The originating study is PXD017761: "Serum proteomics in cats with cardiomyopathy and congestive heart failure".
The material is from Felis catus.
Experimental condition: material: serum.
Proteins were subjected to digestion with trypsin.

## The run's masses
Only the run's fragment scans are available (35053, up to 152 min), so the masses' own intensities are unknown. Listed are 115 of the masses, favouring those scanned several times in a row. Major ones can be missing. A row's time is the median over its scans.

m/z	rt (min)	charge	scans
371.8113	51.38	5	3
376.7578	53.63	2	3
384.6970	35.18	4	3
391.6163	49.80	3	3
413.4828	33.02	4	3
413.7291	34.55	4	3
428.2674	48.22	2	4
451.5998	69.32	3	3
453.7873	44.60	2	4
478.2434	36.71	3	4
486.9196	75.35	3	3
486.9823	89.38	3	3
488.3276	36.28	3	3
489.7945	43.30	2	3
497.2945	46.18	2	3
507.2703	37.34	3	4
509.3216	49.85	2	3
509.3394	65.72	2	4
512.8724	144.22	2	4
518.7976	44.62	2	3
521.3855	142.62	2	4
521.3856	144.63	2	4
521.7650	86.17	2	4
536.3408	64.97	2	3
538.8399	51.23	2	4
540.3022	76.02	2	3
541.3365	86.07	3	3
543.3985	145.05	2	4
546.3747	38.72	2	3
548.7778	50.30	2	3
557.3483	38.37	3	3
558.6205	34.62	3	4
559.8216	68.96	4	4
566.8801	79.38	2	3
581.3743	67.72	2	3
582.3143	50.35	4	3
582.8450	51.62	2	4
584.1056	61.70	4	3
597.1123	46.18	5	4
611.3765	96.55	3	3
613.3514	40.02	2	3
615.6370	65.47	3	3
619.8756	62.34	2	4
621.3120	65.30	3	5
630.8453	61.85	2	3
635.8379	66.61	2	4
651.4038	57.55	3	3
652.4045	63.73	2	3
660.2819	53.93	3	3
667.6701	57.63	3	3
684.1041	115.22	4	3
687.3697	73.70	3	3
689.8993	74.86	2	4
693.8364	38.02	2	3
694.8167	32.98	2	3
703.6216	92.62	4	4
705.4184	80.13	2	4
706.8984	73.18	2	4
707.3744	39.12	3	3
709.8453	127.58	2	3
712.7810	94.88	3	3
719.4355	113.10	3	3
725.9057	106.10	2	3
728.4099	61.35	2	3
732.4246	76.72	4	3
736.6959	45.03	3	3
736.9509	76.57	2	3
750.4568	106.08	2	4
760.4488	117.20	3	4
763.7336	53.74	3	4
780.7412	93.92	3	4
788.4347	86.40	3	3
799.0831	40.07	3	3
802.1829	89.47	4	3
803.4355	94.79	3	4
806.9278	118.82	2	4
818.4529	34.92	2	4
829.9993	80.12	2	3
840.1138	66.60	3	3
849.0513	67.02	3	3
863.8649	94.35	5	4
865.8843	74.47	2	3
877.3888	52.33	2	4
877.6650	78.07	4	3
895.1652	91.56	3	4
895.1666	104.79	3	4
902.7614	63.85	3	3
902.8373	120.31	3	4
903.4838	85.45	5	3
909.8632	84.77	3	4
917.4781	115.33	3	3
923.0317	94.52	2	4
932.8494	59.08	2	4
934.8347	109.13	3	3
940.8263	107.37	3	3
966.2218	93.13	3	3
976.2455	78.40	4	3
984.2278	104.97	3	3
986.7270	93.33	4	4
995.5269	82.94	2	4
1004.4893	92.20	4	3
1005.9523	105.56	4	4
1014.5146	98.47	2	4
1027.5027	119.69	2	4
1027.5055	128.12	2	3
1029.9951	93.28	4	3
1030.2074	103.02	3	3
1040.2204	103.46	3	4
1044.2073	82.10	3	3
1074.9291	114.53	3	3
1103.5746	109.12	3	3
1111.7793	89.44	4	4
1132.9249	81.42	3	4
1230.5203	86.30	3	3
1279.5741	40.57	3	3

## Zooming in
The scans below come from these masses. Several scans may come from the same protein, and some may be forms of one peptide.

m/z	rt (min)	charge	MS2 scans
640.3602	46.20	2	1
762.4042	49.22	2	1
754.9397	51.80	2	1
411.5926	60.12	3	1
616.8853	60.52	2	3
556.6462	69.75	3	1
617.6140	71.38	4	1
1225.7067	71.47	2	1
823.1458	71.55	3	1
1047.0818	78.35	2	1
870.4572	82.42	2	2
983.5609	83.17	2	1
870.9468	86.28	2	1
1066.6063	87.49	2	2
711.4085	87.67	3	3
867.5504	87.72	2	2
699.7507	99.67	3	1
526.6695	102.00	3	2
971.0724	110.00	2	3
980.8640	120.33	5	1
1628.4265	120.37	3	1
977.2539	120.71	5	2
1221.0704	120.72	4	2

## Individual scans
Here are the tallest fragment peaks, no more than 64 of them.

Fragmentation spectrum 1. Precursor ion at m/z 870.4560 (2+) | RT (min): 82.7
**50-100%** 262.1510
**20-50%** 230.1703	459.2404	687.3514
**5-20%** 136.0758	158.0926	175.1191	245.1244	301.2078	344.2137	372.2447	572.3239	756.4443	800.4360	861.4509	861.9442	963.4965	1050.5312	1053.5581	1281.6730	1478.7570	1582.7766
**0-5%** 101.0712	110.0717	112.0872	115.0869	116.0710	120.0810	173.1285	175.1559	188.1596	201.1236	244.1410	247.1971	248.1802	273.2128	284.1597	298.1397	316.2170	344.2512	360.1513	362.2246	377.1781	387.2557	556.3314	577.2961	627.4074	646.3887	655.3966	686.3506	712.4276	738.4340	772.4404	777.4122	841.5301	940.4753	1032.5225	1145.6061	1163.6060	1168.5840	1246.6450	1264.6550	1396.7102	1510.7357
Peptide candidates:
1) [TMT6plex]-NDIDIYSLTVDSR - 0.99
From: Inter-alpha-trypsin inhibitor heavy chain 4 (ITIH4, A0ABI7XZM6)
Annotated peaks: imm R-NH3 (112.0872) | imm Y (136.0758) | y1-NH3 (158.0926) | int. SL-CO (173.1285) | y1 (175.1191) | int. SL (201.1236) | whole tag (230.1703) | y2-H2O (244.1410) | y2-NH3 (245.1244) | y2 (262.1510) | a1 (316.2170) | b1 (344.2137) | y3-NH3 (360.1513) | y3 (377.1781) | b2 (459.2404) | b3 (572.3239) | y5 (577.2961) | b4 (687.3514) | a5 (772.4404) | y7 (777.4122) | b5 (800.4360) | precursor-H2O 2+ (861.4509) | precursor-NH3 2+ (861.9442) | y8 (940.4753) | b6 (963.4965) | b7-H2O (1032.5225) | b7 (1050.5312) | y9 (1053.5581) | b8-H2O (1145.6061) | b8 (1163.6060) | y10 (1168.5840) | b9-H2O (1246.6450) | b9 (1264.6550) | y11 (1281.6730) | b11 (1478.7570)

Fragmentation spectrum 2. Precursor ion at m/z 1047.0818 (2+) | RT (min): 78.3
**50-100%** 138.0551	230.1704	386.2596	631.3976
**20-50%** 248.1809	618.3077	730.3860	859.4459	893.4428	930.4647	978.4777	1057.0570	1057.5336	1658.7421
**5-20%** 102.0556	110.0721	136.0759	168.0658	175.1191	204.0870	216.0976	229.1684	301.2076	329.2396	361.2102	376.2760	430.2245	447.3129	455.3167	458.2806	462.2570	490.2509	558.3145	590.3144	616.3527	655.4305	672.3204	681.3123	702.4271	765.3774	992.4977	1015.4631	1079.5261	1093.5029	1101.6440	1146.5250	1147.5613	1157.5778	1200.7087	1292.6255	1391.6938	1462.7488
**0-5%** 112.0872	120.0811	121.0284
Peptide candidates:
1) [TMT6plex]-MEQFQVSVNVAPSAK[TMT6plex] - 0.99
From: Inter-alpha-trypsin inhibitor heavy chain 4 (ITIH4, A0ABI7XZM6)
Annotated peaks: imm E (102.0556) | imm F (120.0811) | whole tag (230.1704) | b1 (361.2102) | y1 (376.2760) | y2 (447.3129) | y7 2+ (458.2806) | a2 (462.2570) | b2 (490.2509) | a3 (590.3144) | b3 (618.3077) | y4 (631.3976) | y5 (702.4271) | b4 (765.3774) | b5 (893.4428) | b6 (992.4977) | b7 (1079.5261) | y9 (1101.6440) | y10 (1200.7087) | b9 (1292.6255) | b10 (1391.6938) | b11 (1462.7488)

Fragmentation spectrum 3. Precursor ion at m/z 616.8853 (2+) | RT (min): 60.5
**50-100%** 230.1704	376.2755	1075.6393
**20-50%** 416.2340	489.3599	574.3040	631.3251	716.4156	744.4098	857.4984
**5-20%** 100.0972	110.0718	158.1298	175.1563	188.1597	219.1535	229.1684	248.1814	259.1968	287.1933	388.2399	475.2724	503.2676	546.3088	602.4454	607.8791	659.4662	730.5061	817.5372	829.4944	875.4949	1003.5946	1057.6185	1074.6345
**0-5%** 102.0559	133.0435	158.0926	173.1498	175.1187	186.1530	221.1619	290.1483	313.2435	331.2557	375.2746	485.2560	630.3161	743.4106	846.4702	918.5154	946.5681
Peptide candidates:
1) [TMT6plex]-GESAGLIK[TMT6plex] - 0.99
From: Inter-alpha-trypsin inhibitor heavy chain 4 (ITIH4, A0ABI7XZM6)
Annotated peaks: imm E (102.0559) | whole tag (230.1704) | a1 (259.1968) | b1 (287.1933) | y1 (376.2755) | a2 (388.2399) | b2 (416.2340) | a3 (475.2724) | b3-H2O (485.2560) | y2 (489.3599) | b3 (503.2676) | a4 (546.3088) | b4 (574.3040) | y3 (602.4454) | precursor-H2O 2+ (607.8791) | b5 (631.3251) | y4 (659.4662) | a6 (716.4156) | y5 (730.5061) | b6 (744.4098) | y6 (817.5372) | a7 (829.4944) | b7 (857.4984) | y7 (946.5681)

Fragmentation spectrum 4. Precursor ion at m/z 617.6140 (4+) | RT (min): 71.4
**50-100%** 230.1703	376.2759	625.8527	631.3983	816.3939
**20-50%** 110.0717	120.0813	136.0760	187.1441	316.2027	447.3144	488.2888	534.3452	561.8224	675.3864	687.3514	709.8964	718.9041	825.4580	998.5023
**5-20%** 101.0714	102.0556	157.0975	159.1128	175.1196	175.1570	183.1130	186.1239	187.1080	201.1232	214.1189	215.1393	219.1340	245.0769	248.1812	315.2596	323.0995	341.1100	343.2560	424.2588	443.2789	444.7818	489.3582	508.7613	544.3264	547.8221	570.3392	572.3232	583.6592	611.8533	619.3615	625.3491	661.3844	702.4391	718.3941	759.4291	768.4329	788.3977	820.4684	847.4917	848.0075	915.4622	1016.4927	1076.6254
Peptide candidates:
1) [TMT6plex]-K[TMT6plex]MEQFQVSVNVAP[Oxidation]SAK[TMT6plex] via the M+1 peak - 0.45
2) none of these - 0.55
From: Inter-alpha-trypsin inhibitor heavy chain 4 (ITIH4, A0ABI7XZM6), if the peptide is right
Annotated peaks: imm Q (101.0714) | imm E (102.0556) | imm F (120.0813) | whole tag (230.1703) | y1 (376.2759) | b3 2+ (424.2588) | y2 (447.3144) | b4 2+ (488.2888) | y3 (534.3452) | b5 2+ (561.8224) | b6 2+ (625.8527) | b7 2+ (675.3864) | b8-H2O 2+ (709.8964) | b8 2+ (718.9041) | b9-H2O 2+ (759.4291) | b9 2+ (768.4329) | b10 2+ (825.4580)

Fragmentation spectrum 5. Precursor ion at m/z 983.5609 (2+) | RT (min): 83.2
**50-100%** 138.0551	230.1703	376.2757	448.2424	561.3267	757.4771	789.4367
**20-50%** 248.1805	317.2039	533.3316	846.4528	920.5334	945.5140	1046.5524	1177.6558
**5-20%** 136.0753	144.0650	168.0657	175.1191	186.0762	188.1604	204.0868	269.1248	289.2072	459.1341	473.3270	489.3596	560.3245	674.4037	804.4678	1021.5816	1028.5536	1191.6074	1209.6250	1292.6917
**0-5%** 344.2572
Peptide candidates:
1) [TMT6plex]-SMIIDGVTYPGNIK[TMT6plex] - 0.99
From: Inter-alpha-trypsin inhibitor heavy chain 4 (ITIH4, A0ABI7XZM6)
Annotated peaks: imm Y (136.0753) | whole tag (230.1703) | int. PGN (269.1248) | a1 (289.2072) | b1 (317.2039) | y1 (376.2757) | b2 (448.2424) | y2 (489.3596) | a3 (533.3316) | b3 (561.3267) | b4 (674.4037) | y5 (757.4771) | b5 (789.4367) | b6 (846.4528) | y6 (920.5334) | b7 (945.5140) | y7 (1021.5816) | b8-H2O (1028.5536) | b8 (1046.5524) | y9 (1177.6558) | b9-H2O (1191.6074) | b9 (1209.6250) | y10 (1292.6917)

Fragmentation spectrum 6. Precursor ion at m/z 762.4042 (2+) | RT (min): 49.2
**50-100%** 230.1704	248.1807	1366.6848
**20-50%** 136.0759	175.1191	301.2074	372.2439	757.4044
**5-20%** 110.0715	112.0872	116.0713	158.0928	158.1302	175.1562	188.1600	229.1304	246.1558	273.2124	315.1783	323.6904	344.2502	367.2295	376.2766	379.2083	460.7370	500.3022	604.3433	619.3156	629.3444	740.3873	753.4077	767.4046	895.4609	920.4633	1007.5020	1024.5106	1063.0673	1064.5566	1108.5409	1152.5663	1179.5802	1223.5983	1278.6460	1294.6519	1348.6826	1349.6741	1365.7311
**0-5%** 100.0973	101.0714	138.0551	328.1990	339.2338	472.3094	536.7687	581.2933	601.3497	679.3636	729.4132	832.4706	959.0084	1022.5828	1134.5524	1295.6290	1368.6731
Peptide candidates:
1) [TMT6plex]-AAQEQYSTAVAR - 0.99
From: Inter-alpha-trypsin inhibitor heavy chain 4 (ITIH4, A0ABI7XZM6)
Annotated peaks: imm Q (101.0714) | imm R-NH3 (112.0872) | imm Y (136.0759) | y1-NH3 (158.0928) | y1 (175.1191) | y2-NH3 (229.1304) | whole tag (230.1704) | y2 (246.1558) | a1 (273.2124) | b1 (301.2074) | y3-NH3 (328.1990) | a2 (344.2502) | b2 (372.2439) | a3 (472.3094) | b3 (500.3022) | a4 (601.3497) | y6 (604.3433) | b4 (629.3444) | a5 (729.4132) | precursor-H2O 2+ (753.4077) | b5 (757.4044) | y7 (767.4046) | y8 (895.4609) | b6 (920.4633) | b7 (1007.5020) | y9 (1024.5106) | b8 (1108.5409) | y10-H2O (1134.5524) | y10 (1152.5663) | b9 (1179.5802) | y11 (1223.5983) | b10 (1278.6460) | b11 (1349.6741)

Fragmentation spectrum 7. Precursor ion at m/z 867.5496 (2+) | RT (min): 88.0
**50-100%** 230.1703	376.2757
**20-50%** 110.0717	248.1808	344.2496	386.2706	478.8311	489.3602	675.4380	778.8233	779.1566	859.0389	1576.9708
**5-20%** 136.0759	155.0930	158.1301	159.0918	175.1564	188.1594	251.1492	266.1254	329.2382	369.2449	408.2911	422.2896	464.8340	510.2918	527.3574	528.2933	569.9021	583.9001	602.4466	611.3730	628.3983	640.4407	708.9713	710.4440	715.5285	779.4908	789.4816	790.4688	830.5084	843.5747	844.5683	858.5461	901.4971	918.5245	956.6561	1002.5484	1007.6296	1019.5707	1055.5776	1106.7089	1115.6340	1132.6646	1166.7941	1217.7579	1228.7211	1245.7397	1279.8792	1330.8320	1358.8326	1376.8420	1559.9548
Peptide candidates:
1) [TMT6plex]-RLEVYELLLK[TMT6plex] - 0.99
From: Inter-alpha-trypsin inhibitor heavy chain 4 (ITIH4, A0ABI7XZM6)
Annotated peaks: imm Y (136.0759) | whole tag (230.1703) | y1 (376.2757) | b1 (386.2706) | y2 (489.3602) | b6 2+ (510.2918) | y3 (602.4466) | b3-NH3 (611.3730) | b3 (628.3983) | b4-NH3 (710.4440) | y4 (715.5285) | y5 (844.5683) | precursor-H2O 2+ (858.5461) | precursor-NH3 2+ (859.0389) | b6-NH3 (1002.5484) | y6 (1007.6296) | b6 (1019.5707) | y7 (1106.7089) | b7-NH3 (1115.6340) | b7 (1132.6646) | b8-NH3 (1228.7211) | b8 (1245.7397) | y9-H2O (1330.8320) | b9 (1358.8326)

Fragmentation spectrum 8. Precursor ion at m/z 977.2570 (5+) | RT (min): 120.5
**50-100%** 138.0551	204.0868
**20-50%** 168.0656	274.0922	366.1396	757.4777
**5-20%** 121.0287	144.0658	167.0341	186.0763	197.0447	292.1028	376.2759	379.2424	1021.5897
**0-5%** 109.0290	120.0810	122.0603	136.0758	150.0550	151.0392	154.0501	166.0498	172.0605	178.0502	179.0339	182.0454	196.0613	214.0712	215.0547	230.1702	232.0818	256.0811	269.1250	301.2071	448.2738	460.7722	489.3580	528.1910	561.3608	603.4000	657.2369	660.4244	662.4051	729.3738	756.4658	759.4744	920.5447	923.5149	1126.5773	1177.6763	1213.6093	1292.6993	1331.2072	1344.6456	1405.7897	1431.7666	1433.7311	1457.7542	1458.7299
Peptide candidates: no confident match

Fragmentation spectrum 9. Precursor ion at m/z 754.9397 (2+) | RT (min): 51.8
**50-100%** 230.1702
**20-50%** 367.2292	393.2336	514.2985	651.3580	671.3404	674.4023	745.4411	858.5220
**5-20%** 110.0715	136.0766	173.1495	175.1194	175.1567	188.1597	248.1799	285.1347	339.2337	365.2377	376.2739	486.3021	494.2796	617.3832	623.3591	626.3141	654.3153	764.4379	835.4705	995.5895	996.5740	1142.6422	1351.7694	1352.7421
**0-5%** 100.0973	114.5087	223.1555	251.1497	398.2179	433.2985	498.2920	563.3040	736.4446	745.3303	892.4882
Peptide candidates:
1) [TMT6plex]-HFHLAGPSGK[TMT6plex] - 0.99
From: a variant or close relative of Inter-alpha-trypsin inhibitor heavy chain 4 (ITIH4, A0ABI7XZM6)
Annotated peaks: imm H (110.0715) | int. HL-CO (223.1555) | whole tag (230.1702) | int. HL (251.1497) | int. FH (285.1347) | a1 (339.2337) | b1 (367.2292) | y1 (376.2739) | int. FHL (398.2179) | y2 (433.2985) | a2 (486.3021) | y8 2+ (498.2920) | b2 (514.2985) | y4 (617.3832) | a3 (623.3591) | b3 (651.3580) | y5 (674.4023) | a4 (736.4446) | y6 (745.4411) | b4 (764.4379) | b5 (835.4705) | y7 (858.5220) | b6 (892.4882) | y8 (995.5895) | y9 (1142.6422)

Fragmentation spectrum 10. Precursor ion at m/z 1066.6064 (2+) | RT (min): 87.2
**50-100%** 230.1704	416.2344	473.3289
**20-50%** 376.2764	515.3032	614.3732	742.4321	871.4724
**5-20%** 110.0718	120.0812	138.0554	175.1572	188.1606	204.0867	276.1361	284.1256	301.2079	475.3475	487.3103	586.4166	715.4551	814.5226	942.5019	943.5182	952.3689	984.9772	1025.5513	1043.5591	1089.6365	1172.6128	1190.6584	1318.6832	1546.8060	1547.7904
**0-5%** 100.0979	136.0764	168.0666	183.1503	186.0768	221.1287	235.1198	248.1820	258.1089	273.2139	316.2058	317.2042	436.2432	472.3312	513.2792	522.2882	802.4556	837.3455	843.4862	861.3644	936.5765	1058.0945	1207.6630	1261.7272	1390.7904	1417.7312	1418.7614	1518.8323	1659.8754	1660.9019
Peptide candidates:
1) [TMT6plex]-ADVVQEATFQVELPK[TMT6plex] - 0.99
From: Inter-alpha-trypsin inhibitor heavy chain 4 (ITIH4, A0ABI7XZM6)
Annotated peaks: imm F (120.0812) | whole tag (230.1704) | int. QE (258.1089) | a1 (273.2139) | int. FQ (276.1361) | b1 (301.2079) | y1 (376.2764) | b2 (416.2344) | y2 (473.3289) | a3 (487.3103) | b3 (515.3032) | y3 (586.4166) | b4 (614.3732) | y4 (715.4551) | b5 (742.4321) | y5 (814.5226) | b6 (871.4724) | b7 (942.5019) | b8-H2O (1025.5513) | b8 (1043.5591) | precursor-NH3 2+ (1058.0945) | y7 (1089.6365) | b9-H2O (1172.6128) | y9 (1261.7272) | b10 (1318.6832) | y10 (1390.7904) | b11 (1417.7312) | y11 (1518.8323) | b12 (1546.8060) | b13 (1659.8754)

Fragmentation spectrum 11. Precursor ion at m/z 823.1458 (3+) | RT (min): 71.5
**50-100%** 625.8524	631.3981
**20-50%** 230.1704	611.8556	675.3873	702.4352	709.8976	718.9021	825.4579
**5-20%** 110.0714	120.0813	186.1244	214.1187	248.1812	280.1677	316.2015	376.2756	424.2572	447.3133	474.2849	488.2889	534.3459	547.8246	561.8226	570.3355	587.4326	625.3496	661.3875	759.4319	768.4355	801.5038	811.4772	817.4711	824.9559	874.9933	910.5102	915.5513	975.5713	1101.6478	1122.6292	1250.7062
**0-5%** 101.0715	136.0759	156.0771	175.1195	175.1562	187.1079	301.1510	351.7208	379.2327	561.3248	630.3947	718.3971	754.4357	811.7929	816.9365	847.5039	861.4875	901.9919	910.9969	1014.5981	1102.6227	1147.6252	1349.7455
Peptide candidates:
1) [TMT6plex]-K[TMT6plex]MEQFQVSVNVAP[Oxidation]SAK[TMT6plex] via the M+1 peak - 0.90
From: Inter-alpha-trypsin inhibitor heavy chain 4 (ITIH4, A0ABI7XZM6)
Annotated peaks: imm Q (101.0715) | imm F (120.0813) | int. VN-CO (186.1244) | int. VS (187.1079) | int. VN (214.1187) | whole tag (230.1704) | int. SVN (301.1510) | y1 (376.2756) | b3 2+ (424.2572) | y2 (447.3133) | b4 2+ (488.2889) | y3 (534.3459) | b5 2+ (561.8226) | b1 (587.4326) | b6 2+ (625.8524) | b7 2+ (675.3873) | b8-H2O 2+ (709.8976) | b8 2+ (718.9021) | b9-H2O 2+ (759.4319) | b9 2+ (768.4355) | b10-NH3 2+ (816.9365) | b10 2+ (825.4579) | b3 (847.5039) | b11 2+ (874.9933) | b12-NH3 2+ (901.9919) | b12 2+ (910.5102) | b4 (975.5713) | b5 (1122.6292) | b6 (1250.7062)

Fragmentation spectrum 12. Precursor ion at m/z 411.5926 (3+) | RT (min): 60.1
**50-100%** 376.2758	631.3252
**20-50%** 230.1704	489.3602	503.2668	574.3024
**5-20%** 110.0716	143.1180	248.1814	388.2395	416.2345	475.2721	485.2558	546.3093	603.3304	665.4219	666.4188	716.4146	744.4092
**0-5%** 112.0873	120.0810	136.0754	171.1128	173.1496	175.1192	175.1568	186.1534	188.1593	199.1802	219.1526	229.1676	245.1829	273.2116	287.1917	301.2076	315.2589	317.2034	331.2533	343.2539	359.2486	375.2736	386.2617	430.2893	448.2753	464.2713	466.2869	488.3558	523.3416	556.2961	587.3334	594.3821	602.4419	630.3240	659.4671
Same neutral mass as scan 3, in a different charge state and at about the same time. Shared peaks include that scan's b3, b4, b5, b6, y1, y2, y3 and y4.
Peptide candidates:
1) [TMT6plex]-GESAGLIK[TMT6plex] - 0.99
From: Inter-alpha-trypsin inhibitor heavy chain 4 (ITIH4, A0ABI7XZM6)
Annotated peaks: int. GL-CO (143.1180) | int. GL (171.1128) | whole tag (230.1704) | y2 2+ (245.1829) | b1 (287.1917) | y1-NH3 (359.2486) | y1 (376.2758) | a2 (388.2395) | b2 (416.2345) | a3 (475.2721) | b3-H2O (485.2558) | y2 (489.3602) | b3 (503.2668) | a4 (546.3093) | b4-H2O (556.2961) | b4 (574.3024) | y3 (602.4419) | a5 (603.3304) | b5 (631.3252) | y4 (659.4671) | a6 (716.4146) | b6 (744.4092)

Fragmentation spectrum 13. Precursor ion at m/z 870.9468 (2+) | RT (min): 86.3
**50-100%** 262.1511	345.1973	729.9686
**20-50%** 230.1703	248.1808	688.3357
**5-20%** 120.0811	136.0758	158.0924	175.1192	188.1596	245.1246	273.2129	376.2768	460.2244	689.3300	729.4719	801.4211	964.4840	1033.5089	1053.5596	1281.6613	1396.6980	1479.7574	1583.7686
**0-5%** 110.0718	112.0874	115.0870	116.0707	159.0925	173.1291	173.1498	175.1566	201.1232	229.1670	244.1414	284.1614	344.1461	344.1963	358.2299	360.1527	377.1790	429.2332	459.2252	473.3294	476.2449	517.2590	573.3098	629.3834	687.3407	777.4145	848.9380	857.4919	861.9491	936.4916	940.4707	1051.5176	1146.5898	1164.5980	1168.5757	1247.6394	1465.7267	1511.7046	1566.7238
Relative to scan 1, the neutral mass is about 0.98 Da heavier. Recurring here: that scan's y1, y2, y3, y7, y8, y9, y10 and y11. Shifted by that mass: that scan's b1 to 345.1973, b2 to 460.2244, b3 to 573.3098, b4 to 688.3357, b5 to 801.4211.
Peptide candidates:
1) [TMT6plex]-N[Deamidated]DIDIYSLTVDSR - 0.99
From: Inter-alpha-trypsin inhibitor heavy chain 4 (ITIH4, A0ABI7XZM6)
Annotated peaks: imm R-NH3 (112.0874) | imm Y (136.0758) | y1-NH3 (158.0924) | int. SL-CO (173.1291) | y1 (175.1192) | int. SL (201.1232) | whole tag (230.1703) | y2-H2O (244.1414) | y2-NH3 (245.1246) | y2 (262.1511) | int. DID (344.1461) | b1 (345.1973) | y3-NH3 (360.1527) | y3 (377.1790) | int. LTVD (429.2332) | y4-NH3 (459.2252) | b2 (460.2244) | y4 (476.2449) | b3 (573.3098) | b4 (688.3357) | y7 (777.4145) | b5 (801.4211) | precursor-H2O 2+ (861.9491) | a6 (936.4916) | y8 (940.4707) | b6 (964.4840) | b7-H2O (1033.5089) | b7 (1051.5176) | y9 (1053.5596) | b8-H2O (1146.5898) | b8 (1164.5980) | y10 (1168.5757) | b9-H2O (1247.6394) | y11 (1281.6613) | y12 (1396.6980)

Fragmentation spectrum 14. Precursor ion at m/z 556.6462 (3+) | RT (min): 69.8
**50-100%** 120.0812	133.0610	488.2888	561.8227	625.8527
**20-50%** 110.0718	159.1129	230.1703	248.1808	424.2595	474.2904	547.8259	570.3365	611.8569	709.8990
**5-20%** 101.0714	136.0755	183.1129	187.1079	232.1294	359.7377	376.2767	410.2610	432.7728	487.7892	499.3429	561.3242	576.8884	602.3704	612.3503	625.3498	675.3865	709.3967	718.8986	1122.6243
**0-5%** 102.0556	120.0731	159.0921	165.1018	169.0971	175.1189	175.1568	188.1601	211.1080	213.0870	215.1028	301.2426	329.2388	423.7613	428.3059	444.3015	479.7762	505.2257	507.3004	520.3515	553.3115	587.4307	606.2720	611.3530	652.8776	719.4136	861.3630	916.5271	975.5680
Peptide candidates:
1) [TMT6plex]-K[TMT6plex]MEQFQVSVN - 0.99
From: Inter-alpha-trypsin inhibitor heavy chain 4 (ITIH4, A0ABI7XZM6)
Annotated peaks: imm Q (101.0714) | imm E (102.0556) | imm F (120.0812) | y1 (133.0610) | int. VS-CO (159.1129) | int. VS-H2O (169.0971) | int. VS (187.1079) | y2-NH3 (215.1028) | whole tag (230.1703) | y2 (232.1294) | b2 2+ (359.7377) | b3 2+ (424.2595) | b4-NH3 2+ (479.7762) | b4 2+ (488.2888) | b5-NH3 2+ (553.3115) | b5 2+ (561.8227) | b1 (587.4307) | b6 2+ (625.8527) | b7 2+ (675.3865) | b8-H2O 2+ (709.8990) | b8 2+ (718.8986) | b4 (975.5680)

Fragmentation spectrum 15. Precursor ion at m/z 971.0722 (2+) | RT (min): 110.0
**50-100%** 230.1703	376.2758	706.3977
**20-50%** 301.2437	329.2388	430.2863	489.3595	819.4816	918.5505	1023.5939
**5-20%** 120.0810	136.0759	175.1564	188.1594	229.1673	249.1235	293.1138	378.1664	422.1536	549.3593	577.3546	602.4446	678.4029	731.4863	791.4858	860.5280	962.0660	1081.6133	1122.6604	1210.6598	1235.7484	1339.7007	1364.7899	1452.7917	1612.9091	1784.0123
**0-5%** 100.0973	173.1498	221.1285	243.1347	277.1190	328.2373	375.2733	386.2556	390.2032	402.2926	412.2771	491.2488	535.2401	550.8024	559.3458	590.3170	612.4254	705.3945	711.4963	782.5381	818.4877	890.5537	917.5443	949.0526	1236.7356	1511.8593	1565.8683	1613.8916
Peptide candidates:
1) [TMT6plex]-VTFELVYEELLK[TMT6plex] - 0.99
From: Inter-alpha-trypsin inhibitor heavy chain 4 (ITIH4, A0ABI7XZM6)
Annotated peaks: imm F (120.0810) | imm Y (136.0759) | int. TF-CO (221.1285) | whole tag (230.1703) | int. EL (243.1347) | int. TF (249.1235) | int. FE (277.1190) | int. YE (293.1138) | a1 (301.2437) | b1 (329.2388) | y1 (376.2758) | int. TFE (378.1664) | int. FEL (390.2032) | a2 (402.2926) | b2-H2O (412.2771) | int. YEE (422.1536) | b2 (430.2863) | y2 (489.3595) | int. TFEL (491.2488) | int. YEEL (535.2401) | a3 (549.3593) | b3-H2O (559.3458) | b3 (577.3546) | y3 (602.4446) | a4 (678.4029) | b4 (706.3977) | y4 (731.4863) | a5 (791.4858) | b5 (819.4816) | y5 (860.5280) | a6 (890.5537) | b6 (918.5505) | precursor-H2O 2+ (962.0660) | y6 (1023.5939) | b7 (1081.6133) | y7 (1122.6604) | b8 (1210.6598) | y8 (1235.7484) | b9 (1339.7007) | y9 (1364.7899) | b10 (1452.7917) | y10 (1511.8593) | b11 (1565.8683) | y11 (1612.9091)

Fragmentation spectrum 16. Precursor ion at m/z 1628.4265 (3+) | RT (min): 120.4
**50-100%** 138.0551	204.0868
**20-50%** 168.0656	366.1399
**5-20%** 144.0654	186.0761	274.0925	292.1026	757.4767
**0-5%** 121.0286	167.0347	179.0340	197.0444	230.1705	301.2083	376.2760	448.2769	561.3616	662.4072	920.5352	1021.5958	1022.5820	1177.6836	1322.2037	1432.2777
Peptide candidates: unidentified

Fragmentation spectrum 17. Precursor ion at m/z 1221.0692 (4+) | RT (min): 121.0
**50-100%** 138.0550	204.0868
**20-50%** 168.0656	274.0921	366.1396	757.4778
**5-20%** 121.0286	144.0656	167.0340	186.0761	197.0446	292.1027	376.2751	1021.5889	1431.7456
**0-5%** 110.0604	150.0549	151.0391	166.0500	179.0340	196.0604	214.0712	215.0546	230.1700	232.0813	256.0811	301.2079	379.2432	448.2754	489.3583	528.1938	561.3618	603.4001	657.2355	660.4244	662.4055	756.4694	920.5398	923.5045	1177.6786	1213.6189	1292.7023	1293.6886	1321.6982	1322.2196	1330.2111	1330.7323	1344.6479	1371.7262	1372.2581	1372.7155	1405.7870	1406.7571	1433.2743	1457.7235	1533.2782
Peptide candidates: no confident match

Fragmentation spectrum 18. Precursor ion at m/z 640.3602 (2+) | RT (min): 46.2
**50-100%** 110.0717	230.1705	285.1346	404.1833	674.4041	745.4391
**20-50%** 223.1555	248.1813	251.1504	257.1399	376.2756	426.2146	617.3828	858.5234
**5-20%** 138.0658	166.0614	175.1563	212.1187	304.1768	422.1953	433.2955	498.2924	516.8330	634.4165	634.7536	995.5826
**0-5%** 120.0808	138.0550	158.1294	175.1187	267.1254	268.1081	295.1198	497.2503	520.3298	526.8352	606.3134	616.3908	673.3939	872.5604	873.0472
Relative to scan 9, the neutral mass is about 229.16 Da lighter. Recurring here: scan 9's y1, y2, y4, y5, y6, y7, y8 and y8 2+. Shifted by that mass: that scan's b2 to 285.1346, b3 to 422.1953, b5 to 606.3134.
Peptide candidates:
1) HFHLAGPSGK[TMT6plex] - 0.99
From: a variant or close relative of Inter-alpha-trypsin inhibitor heavy chain 4 (ITIH4, A0ABI7XZM6)
Annotated peaks: imm H (110.0717) | imm F (120.0808) | int. HL-CO (223.1555) | whole tag (230.1705) | int. HL (251.1504) | a2 (257.1399) | b2-H2O (267.1254) | b2 (285.1346) | y1 (376.2756) | b3-H2O (404.1833) | b3 (422.1953) | y2 (433.2955) | y8 2+ (498.2924) | y3 (520.3298) | b5 (606.3134) | y4 (617.3828) | y5 (674.4041) | y6 (745.4391) | y7 (858.5234) | y8 (995.5826)

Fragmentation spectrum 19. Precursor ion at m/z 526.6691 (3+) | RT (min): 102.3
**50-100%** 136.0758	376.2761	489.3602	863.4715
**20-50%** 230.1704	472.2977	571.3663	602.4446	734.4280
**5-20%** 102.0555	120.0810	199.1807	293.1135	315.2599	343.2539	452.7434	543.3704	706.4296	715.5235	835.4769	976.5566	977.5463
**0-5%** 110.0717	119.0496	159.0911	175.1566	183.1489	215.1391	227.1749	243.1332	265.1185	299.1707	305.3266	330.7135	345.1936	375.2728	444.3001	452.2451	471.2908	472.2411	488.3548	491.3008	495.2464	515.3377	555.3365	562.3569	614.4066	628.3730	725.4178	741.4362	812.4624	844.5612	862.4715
Against scan 7, this peptide measures about 156.10 Da lighter. The peaks in common include that scan's y1, y2, y3 and y4. Moved by the same mass: that scan's b3 to 472.2977 (b2 here), b6 to 863.4715 (b5 here), b7 to 976.5566 (b6 here).
Peptide candidates:
1) [TMT6plex]-LEVYELLLK[TMT6plex] - 0.99
From: Inter-alpha-trypsin inhibitor heavy chain 4 (ITIH4, A0ABI7XZM6)
Annotated peaks: imm E (102.0555) | imm Y (136.0758) | int. LL-CO (199.1807) | int. EL-CO (215.1391) | int. LL (227.1749) | whole tag (230.1704) | int. EL (243.1332) | int. YE-CO (265.1185) | int. YE (293.1135) | a1 (315.2599) | b1 (343.2539) | y1 (376.2761) | a2 (444.3001) | b2 (472.2977) | y2 (489.3602) | a3 (543.3704) | b3 (571.3663) | y3 (602.4446) | a4 (706.4296) | y4 (715.5235) | b4 (734.4280) | a5 (835.4769) | b5 (863.4715) | b6 (976.5566)

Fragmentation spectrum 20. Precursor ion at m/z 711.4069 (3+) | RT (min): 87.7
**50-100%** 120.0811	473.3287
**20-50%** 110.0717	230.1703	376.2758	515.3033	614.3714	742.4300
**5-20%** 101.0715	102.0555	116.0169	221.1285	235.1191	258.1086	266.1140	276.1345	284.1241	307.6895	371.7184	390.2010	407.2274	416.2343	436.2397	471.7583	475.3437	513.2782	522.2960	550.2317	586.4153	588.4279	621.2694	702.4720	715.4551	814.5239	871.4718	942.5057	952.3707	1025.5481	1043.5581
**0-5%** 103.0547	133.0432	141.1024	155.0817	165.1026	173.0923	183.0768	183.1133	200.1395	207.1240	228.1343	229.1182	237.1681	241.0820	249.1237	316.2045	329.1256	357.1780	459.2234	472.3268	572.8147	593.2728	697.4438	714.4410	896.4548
Same neutral mass as scan 10, at another charge and at about the same time. Shared peaks include scan 10's b6, b7, b8, y1, y2, y3, y4 and y5.
Peptide candidates:
1) [TMT6plex]-ADVVQEATFQVELPK[TMT6plex] - 0.99
From: Inter-alpha-trypsin inhibitor heavy chain 4 (ITIH4, A0ABI7XZM6)
Annotated peaks: imm Q (101.0715) | imm E (102.0555) | imm F (120.0811) | int. AT-H2O (155.0817) | int. AT (173.0923) | int. VQ-CO (200.1395) | int. TF-CO (221.1285) | int. VQ (228.1343) | int. VE (229.1182) | whole tag (230.1703) | y2 2+ (237.1681) | int. TF (249.1237) | int. QE (258.1086) | int. FQ (276.1345) | int. VQE (357.1780) | y1 (376.2758) | b2 (416.2343) | y2 (473.3287) | b3 (515.3033) | y3 (586.4153) | b4 (614.3714) | y4-H2O (697.4438) | y4 (715.4551) | b5 (742.4300) | y5 (814.5239) | b6 (871.4718) | b7 (942.5057) | b8-H2O (1025.5481) | b8 (1043.5581)

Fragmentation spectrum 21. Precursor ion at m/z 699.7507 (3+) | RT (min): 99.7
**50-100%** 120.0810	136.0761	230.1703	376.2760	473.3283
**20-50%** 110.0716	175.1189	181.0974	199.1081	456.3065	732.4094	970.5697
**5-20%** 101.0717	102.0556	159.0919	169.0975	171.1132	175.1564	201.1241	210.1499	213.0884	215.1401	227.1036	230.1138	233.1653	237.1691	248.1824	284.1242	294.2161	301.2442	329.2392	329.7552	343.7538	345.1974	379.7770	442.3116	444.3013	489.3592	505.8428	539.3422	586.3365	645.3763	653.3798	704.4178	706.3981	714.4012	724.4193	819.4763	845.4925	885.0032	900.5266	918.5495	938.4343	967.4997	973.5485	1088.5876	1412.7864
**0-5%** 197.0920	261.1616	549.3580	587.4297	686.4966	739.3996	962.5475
Against scan 15, this peptide measures about 156.10 Da heavier. Recurring here: scan 15's b1, b4, b5 and b6.
Peptide candidates:
1) [TMT6plex]-VTFELVYEELLK[TMT6plex]R - 0.70
2) none of these - 0.30
From: Inter-alpha-trypsin inhibitor heavy chain 4 (ITIH4, A0ABI7XZM6), if the peptide is right
Annotated peaks: imm E (102.0556) | imm F (120.0810) | imm Y (136.0761) | y1 (175.1189) | whole tag (230.1703) | a1 (301.2442) | b1 (329.2392) | y4 2+ (379.7770) | y5 2+ (444.3013) | a3 (549.3580) | b4 (706.3981) | b5 (819.4763) | y12 2+ (885.0032) | b6 (918.5495)

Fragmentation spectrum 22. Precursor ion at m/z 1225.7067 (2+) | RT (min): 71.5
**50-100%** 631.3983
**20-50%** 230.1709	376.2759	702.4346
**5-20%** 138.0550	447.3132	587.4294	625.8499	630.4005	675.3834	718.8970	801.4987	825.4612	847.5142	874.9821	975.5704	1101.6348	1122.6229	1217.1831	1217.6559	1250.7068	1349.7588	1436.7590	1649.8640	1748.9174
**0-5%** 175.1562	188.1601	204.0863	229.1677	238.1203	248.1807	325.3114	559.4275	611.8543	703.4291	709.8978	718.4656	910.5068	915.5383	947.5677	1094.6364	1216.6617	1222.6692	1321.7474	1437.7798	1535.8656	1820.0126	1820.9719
Against scan 2, the neutral mass is about 357.25 Da heavier. The peaks in common include scan 2's y1, y2, y4, y5 and y9. Shifted by that mass: that scan's b1 to 718.4656 (b2 here), b2 to 847.5142 (b3 here), b3 to 975.5704 (b4 here), b4 to 1122.6229 (b5 here), b5 to 1250.7068 (b6 here).
Peptide candidates:
1) [TMT6plex]-K[TMT6plex]MEQFQVSVNVAPSAK[TMT6plex] - 0.99
From: Inter-alpha-trypsin inhibitor heavy chain 4 (ITIH4, A0ABI7XZM6)
Annotated peaks: whole tag (230.1709) | y1 (376.2759) | y2 (447.3132) | a1 (559.4275) | b1 (587.4294) | y4 (631.3983) | y5 (702.4346) | b8-H2O 2+ (709.8978) | b2 (718.4656) | b8 2+ (718.8970) | y6 (801.4987) | b10 2+ (825.4612) | b3 (847.5142) | b11 2+ (874.9821) | b12 2+ (910.5068) | y7 (915.5383) | a4 (947.5677) | b4 (975.5704) | a5 (1094.6364) | y9 (1101.6348) | b5 (1122.6229) | precursor-NH3 2+ (1217.1831) | b6 (1250.7068) | b7 (1349.7588) | b9 (1535.8656) | b12 (1820.0126)

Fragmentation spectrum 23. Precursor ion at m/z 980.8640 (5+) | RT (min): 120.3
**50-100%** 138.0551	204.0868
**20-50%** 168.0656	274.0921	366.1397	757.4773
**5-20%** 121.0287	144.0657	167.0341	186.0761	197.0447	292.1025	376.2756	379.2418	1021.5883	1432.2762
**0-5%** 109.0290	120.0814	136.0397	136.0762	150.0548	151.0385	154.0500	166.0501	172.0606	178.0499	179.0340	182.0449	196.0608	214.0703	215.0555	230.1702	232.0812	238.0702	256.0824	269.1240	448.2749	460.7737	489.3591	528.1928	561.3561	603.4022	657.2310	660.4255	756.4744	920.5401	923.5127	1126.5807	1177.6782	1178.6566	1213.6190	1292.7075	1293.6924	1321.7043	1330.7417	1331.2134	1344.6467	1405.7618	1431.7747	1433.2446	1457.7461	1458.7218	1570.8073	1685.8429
Peptide candidates: unassigned

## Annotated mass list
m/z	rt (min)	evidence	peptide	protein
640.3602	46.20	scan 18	HFHLAGPSGK[TMT6plex]	a variant or close relative of ITIH4
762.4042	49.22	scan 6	[TMT6plex]-AAQEQYSTAVAR	ITIH4
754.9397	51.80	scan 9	[TMT6plex]-HFHLAGPSGK[TMT6plex]	a variant or close relative of ITIH4
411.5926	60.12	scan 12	[TMT6plex]-GESAGLIK[TMT6plex]	ITIH4
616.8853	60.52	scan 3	[TMT6plex]-GESAGLIK[TMT6plex]	ITIH4
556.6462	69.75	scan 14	[TMT6plex]-K[TMT6plex]MEQFQVSVN	ITIH4
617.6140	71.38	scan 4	[TMT6plex]-K[TMT6plex]MEQFQVSVNVAP[Oxidation]SAK[TMT6plex] via the M+1 peak (only a guess)	ITIH4, if the peptide is right
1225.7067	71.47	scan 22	[TMT6plex]-K[TMT6plex]MEQFQVSVNVAPSAK[TMT6plex]	ITIH4
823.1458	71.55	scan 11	[TMT6plex]-K[TMT6plex]MEQFQVSVNVAP[Oxidation]SAK[TMT6plex] via the M+1 peak	ITIH4
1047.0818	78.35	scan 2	[TMT6plex]-MEQFQVSVNVAPSAK[TMT6plex]	ITIH4
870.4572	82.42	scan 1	[TMT6plex]-NDIDIYSLTVDSR	ITIH4
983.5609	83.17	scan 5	[TMT6plex]-SMIIDGVTYPGNIK[TMT6plex]	ITIH4
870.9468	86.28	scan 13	[TMT6plex]-N[Deamidated]DIDIYSLTVDSR	ITIH4
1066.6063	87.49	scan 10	[TMT6plex]-ADVVQEATFQVELPK[TMT6plex]	ITIH4
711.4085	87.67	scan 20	[TMT6plex]-ADVVQEATFQVELPK[TMT6plex]	ITIH4
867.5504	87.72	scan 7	[TMT6plex]-RLEVYELLLK[TMT6plex]	ITIH4
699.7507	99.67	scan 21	[TMT6plex]-VTFELVYEELLK[TMT6plex]R (uncertain)	ITIH4, if the peptide is right
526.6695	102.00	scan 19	[TMT6plex]-LEVYELLLK[TMT6plex]	ITIH4
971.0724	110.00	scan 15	[TMT6plex]-VTFELVYEELLK[TMT6plex]	ITIH4
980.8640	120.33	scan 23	no label	-
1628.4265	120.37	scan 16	no label	-
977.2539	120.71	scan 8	no label	-
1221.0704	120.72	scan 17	no label	-

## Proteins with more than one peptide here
- Scans 1, 2, 3, 5, 6, 7, 9, 10, 11, 12, 13, 14, 15, 18, 19, 20 and 22: 12 peptides of Inter-alpha-trypsin inhibitor heavy chain 4 (ITIH4, A0ABI7XZM6) or of its close relatives. Scans 4 and 21 may belong here too.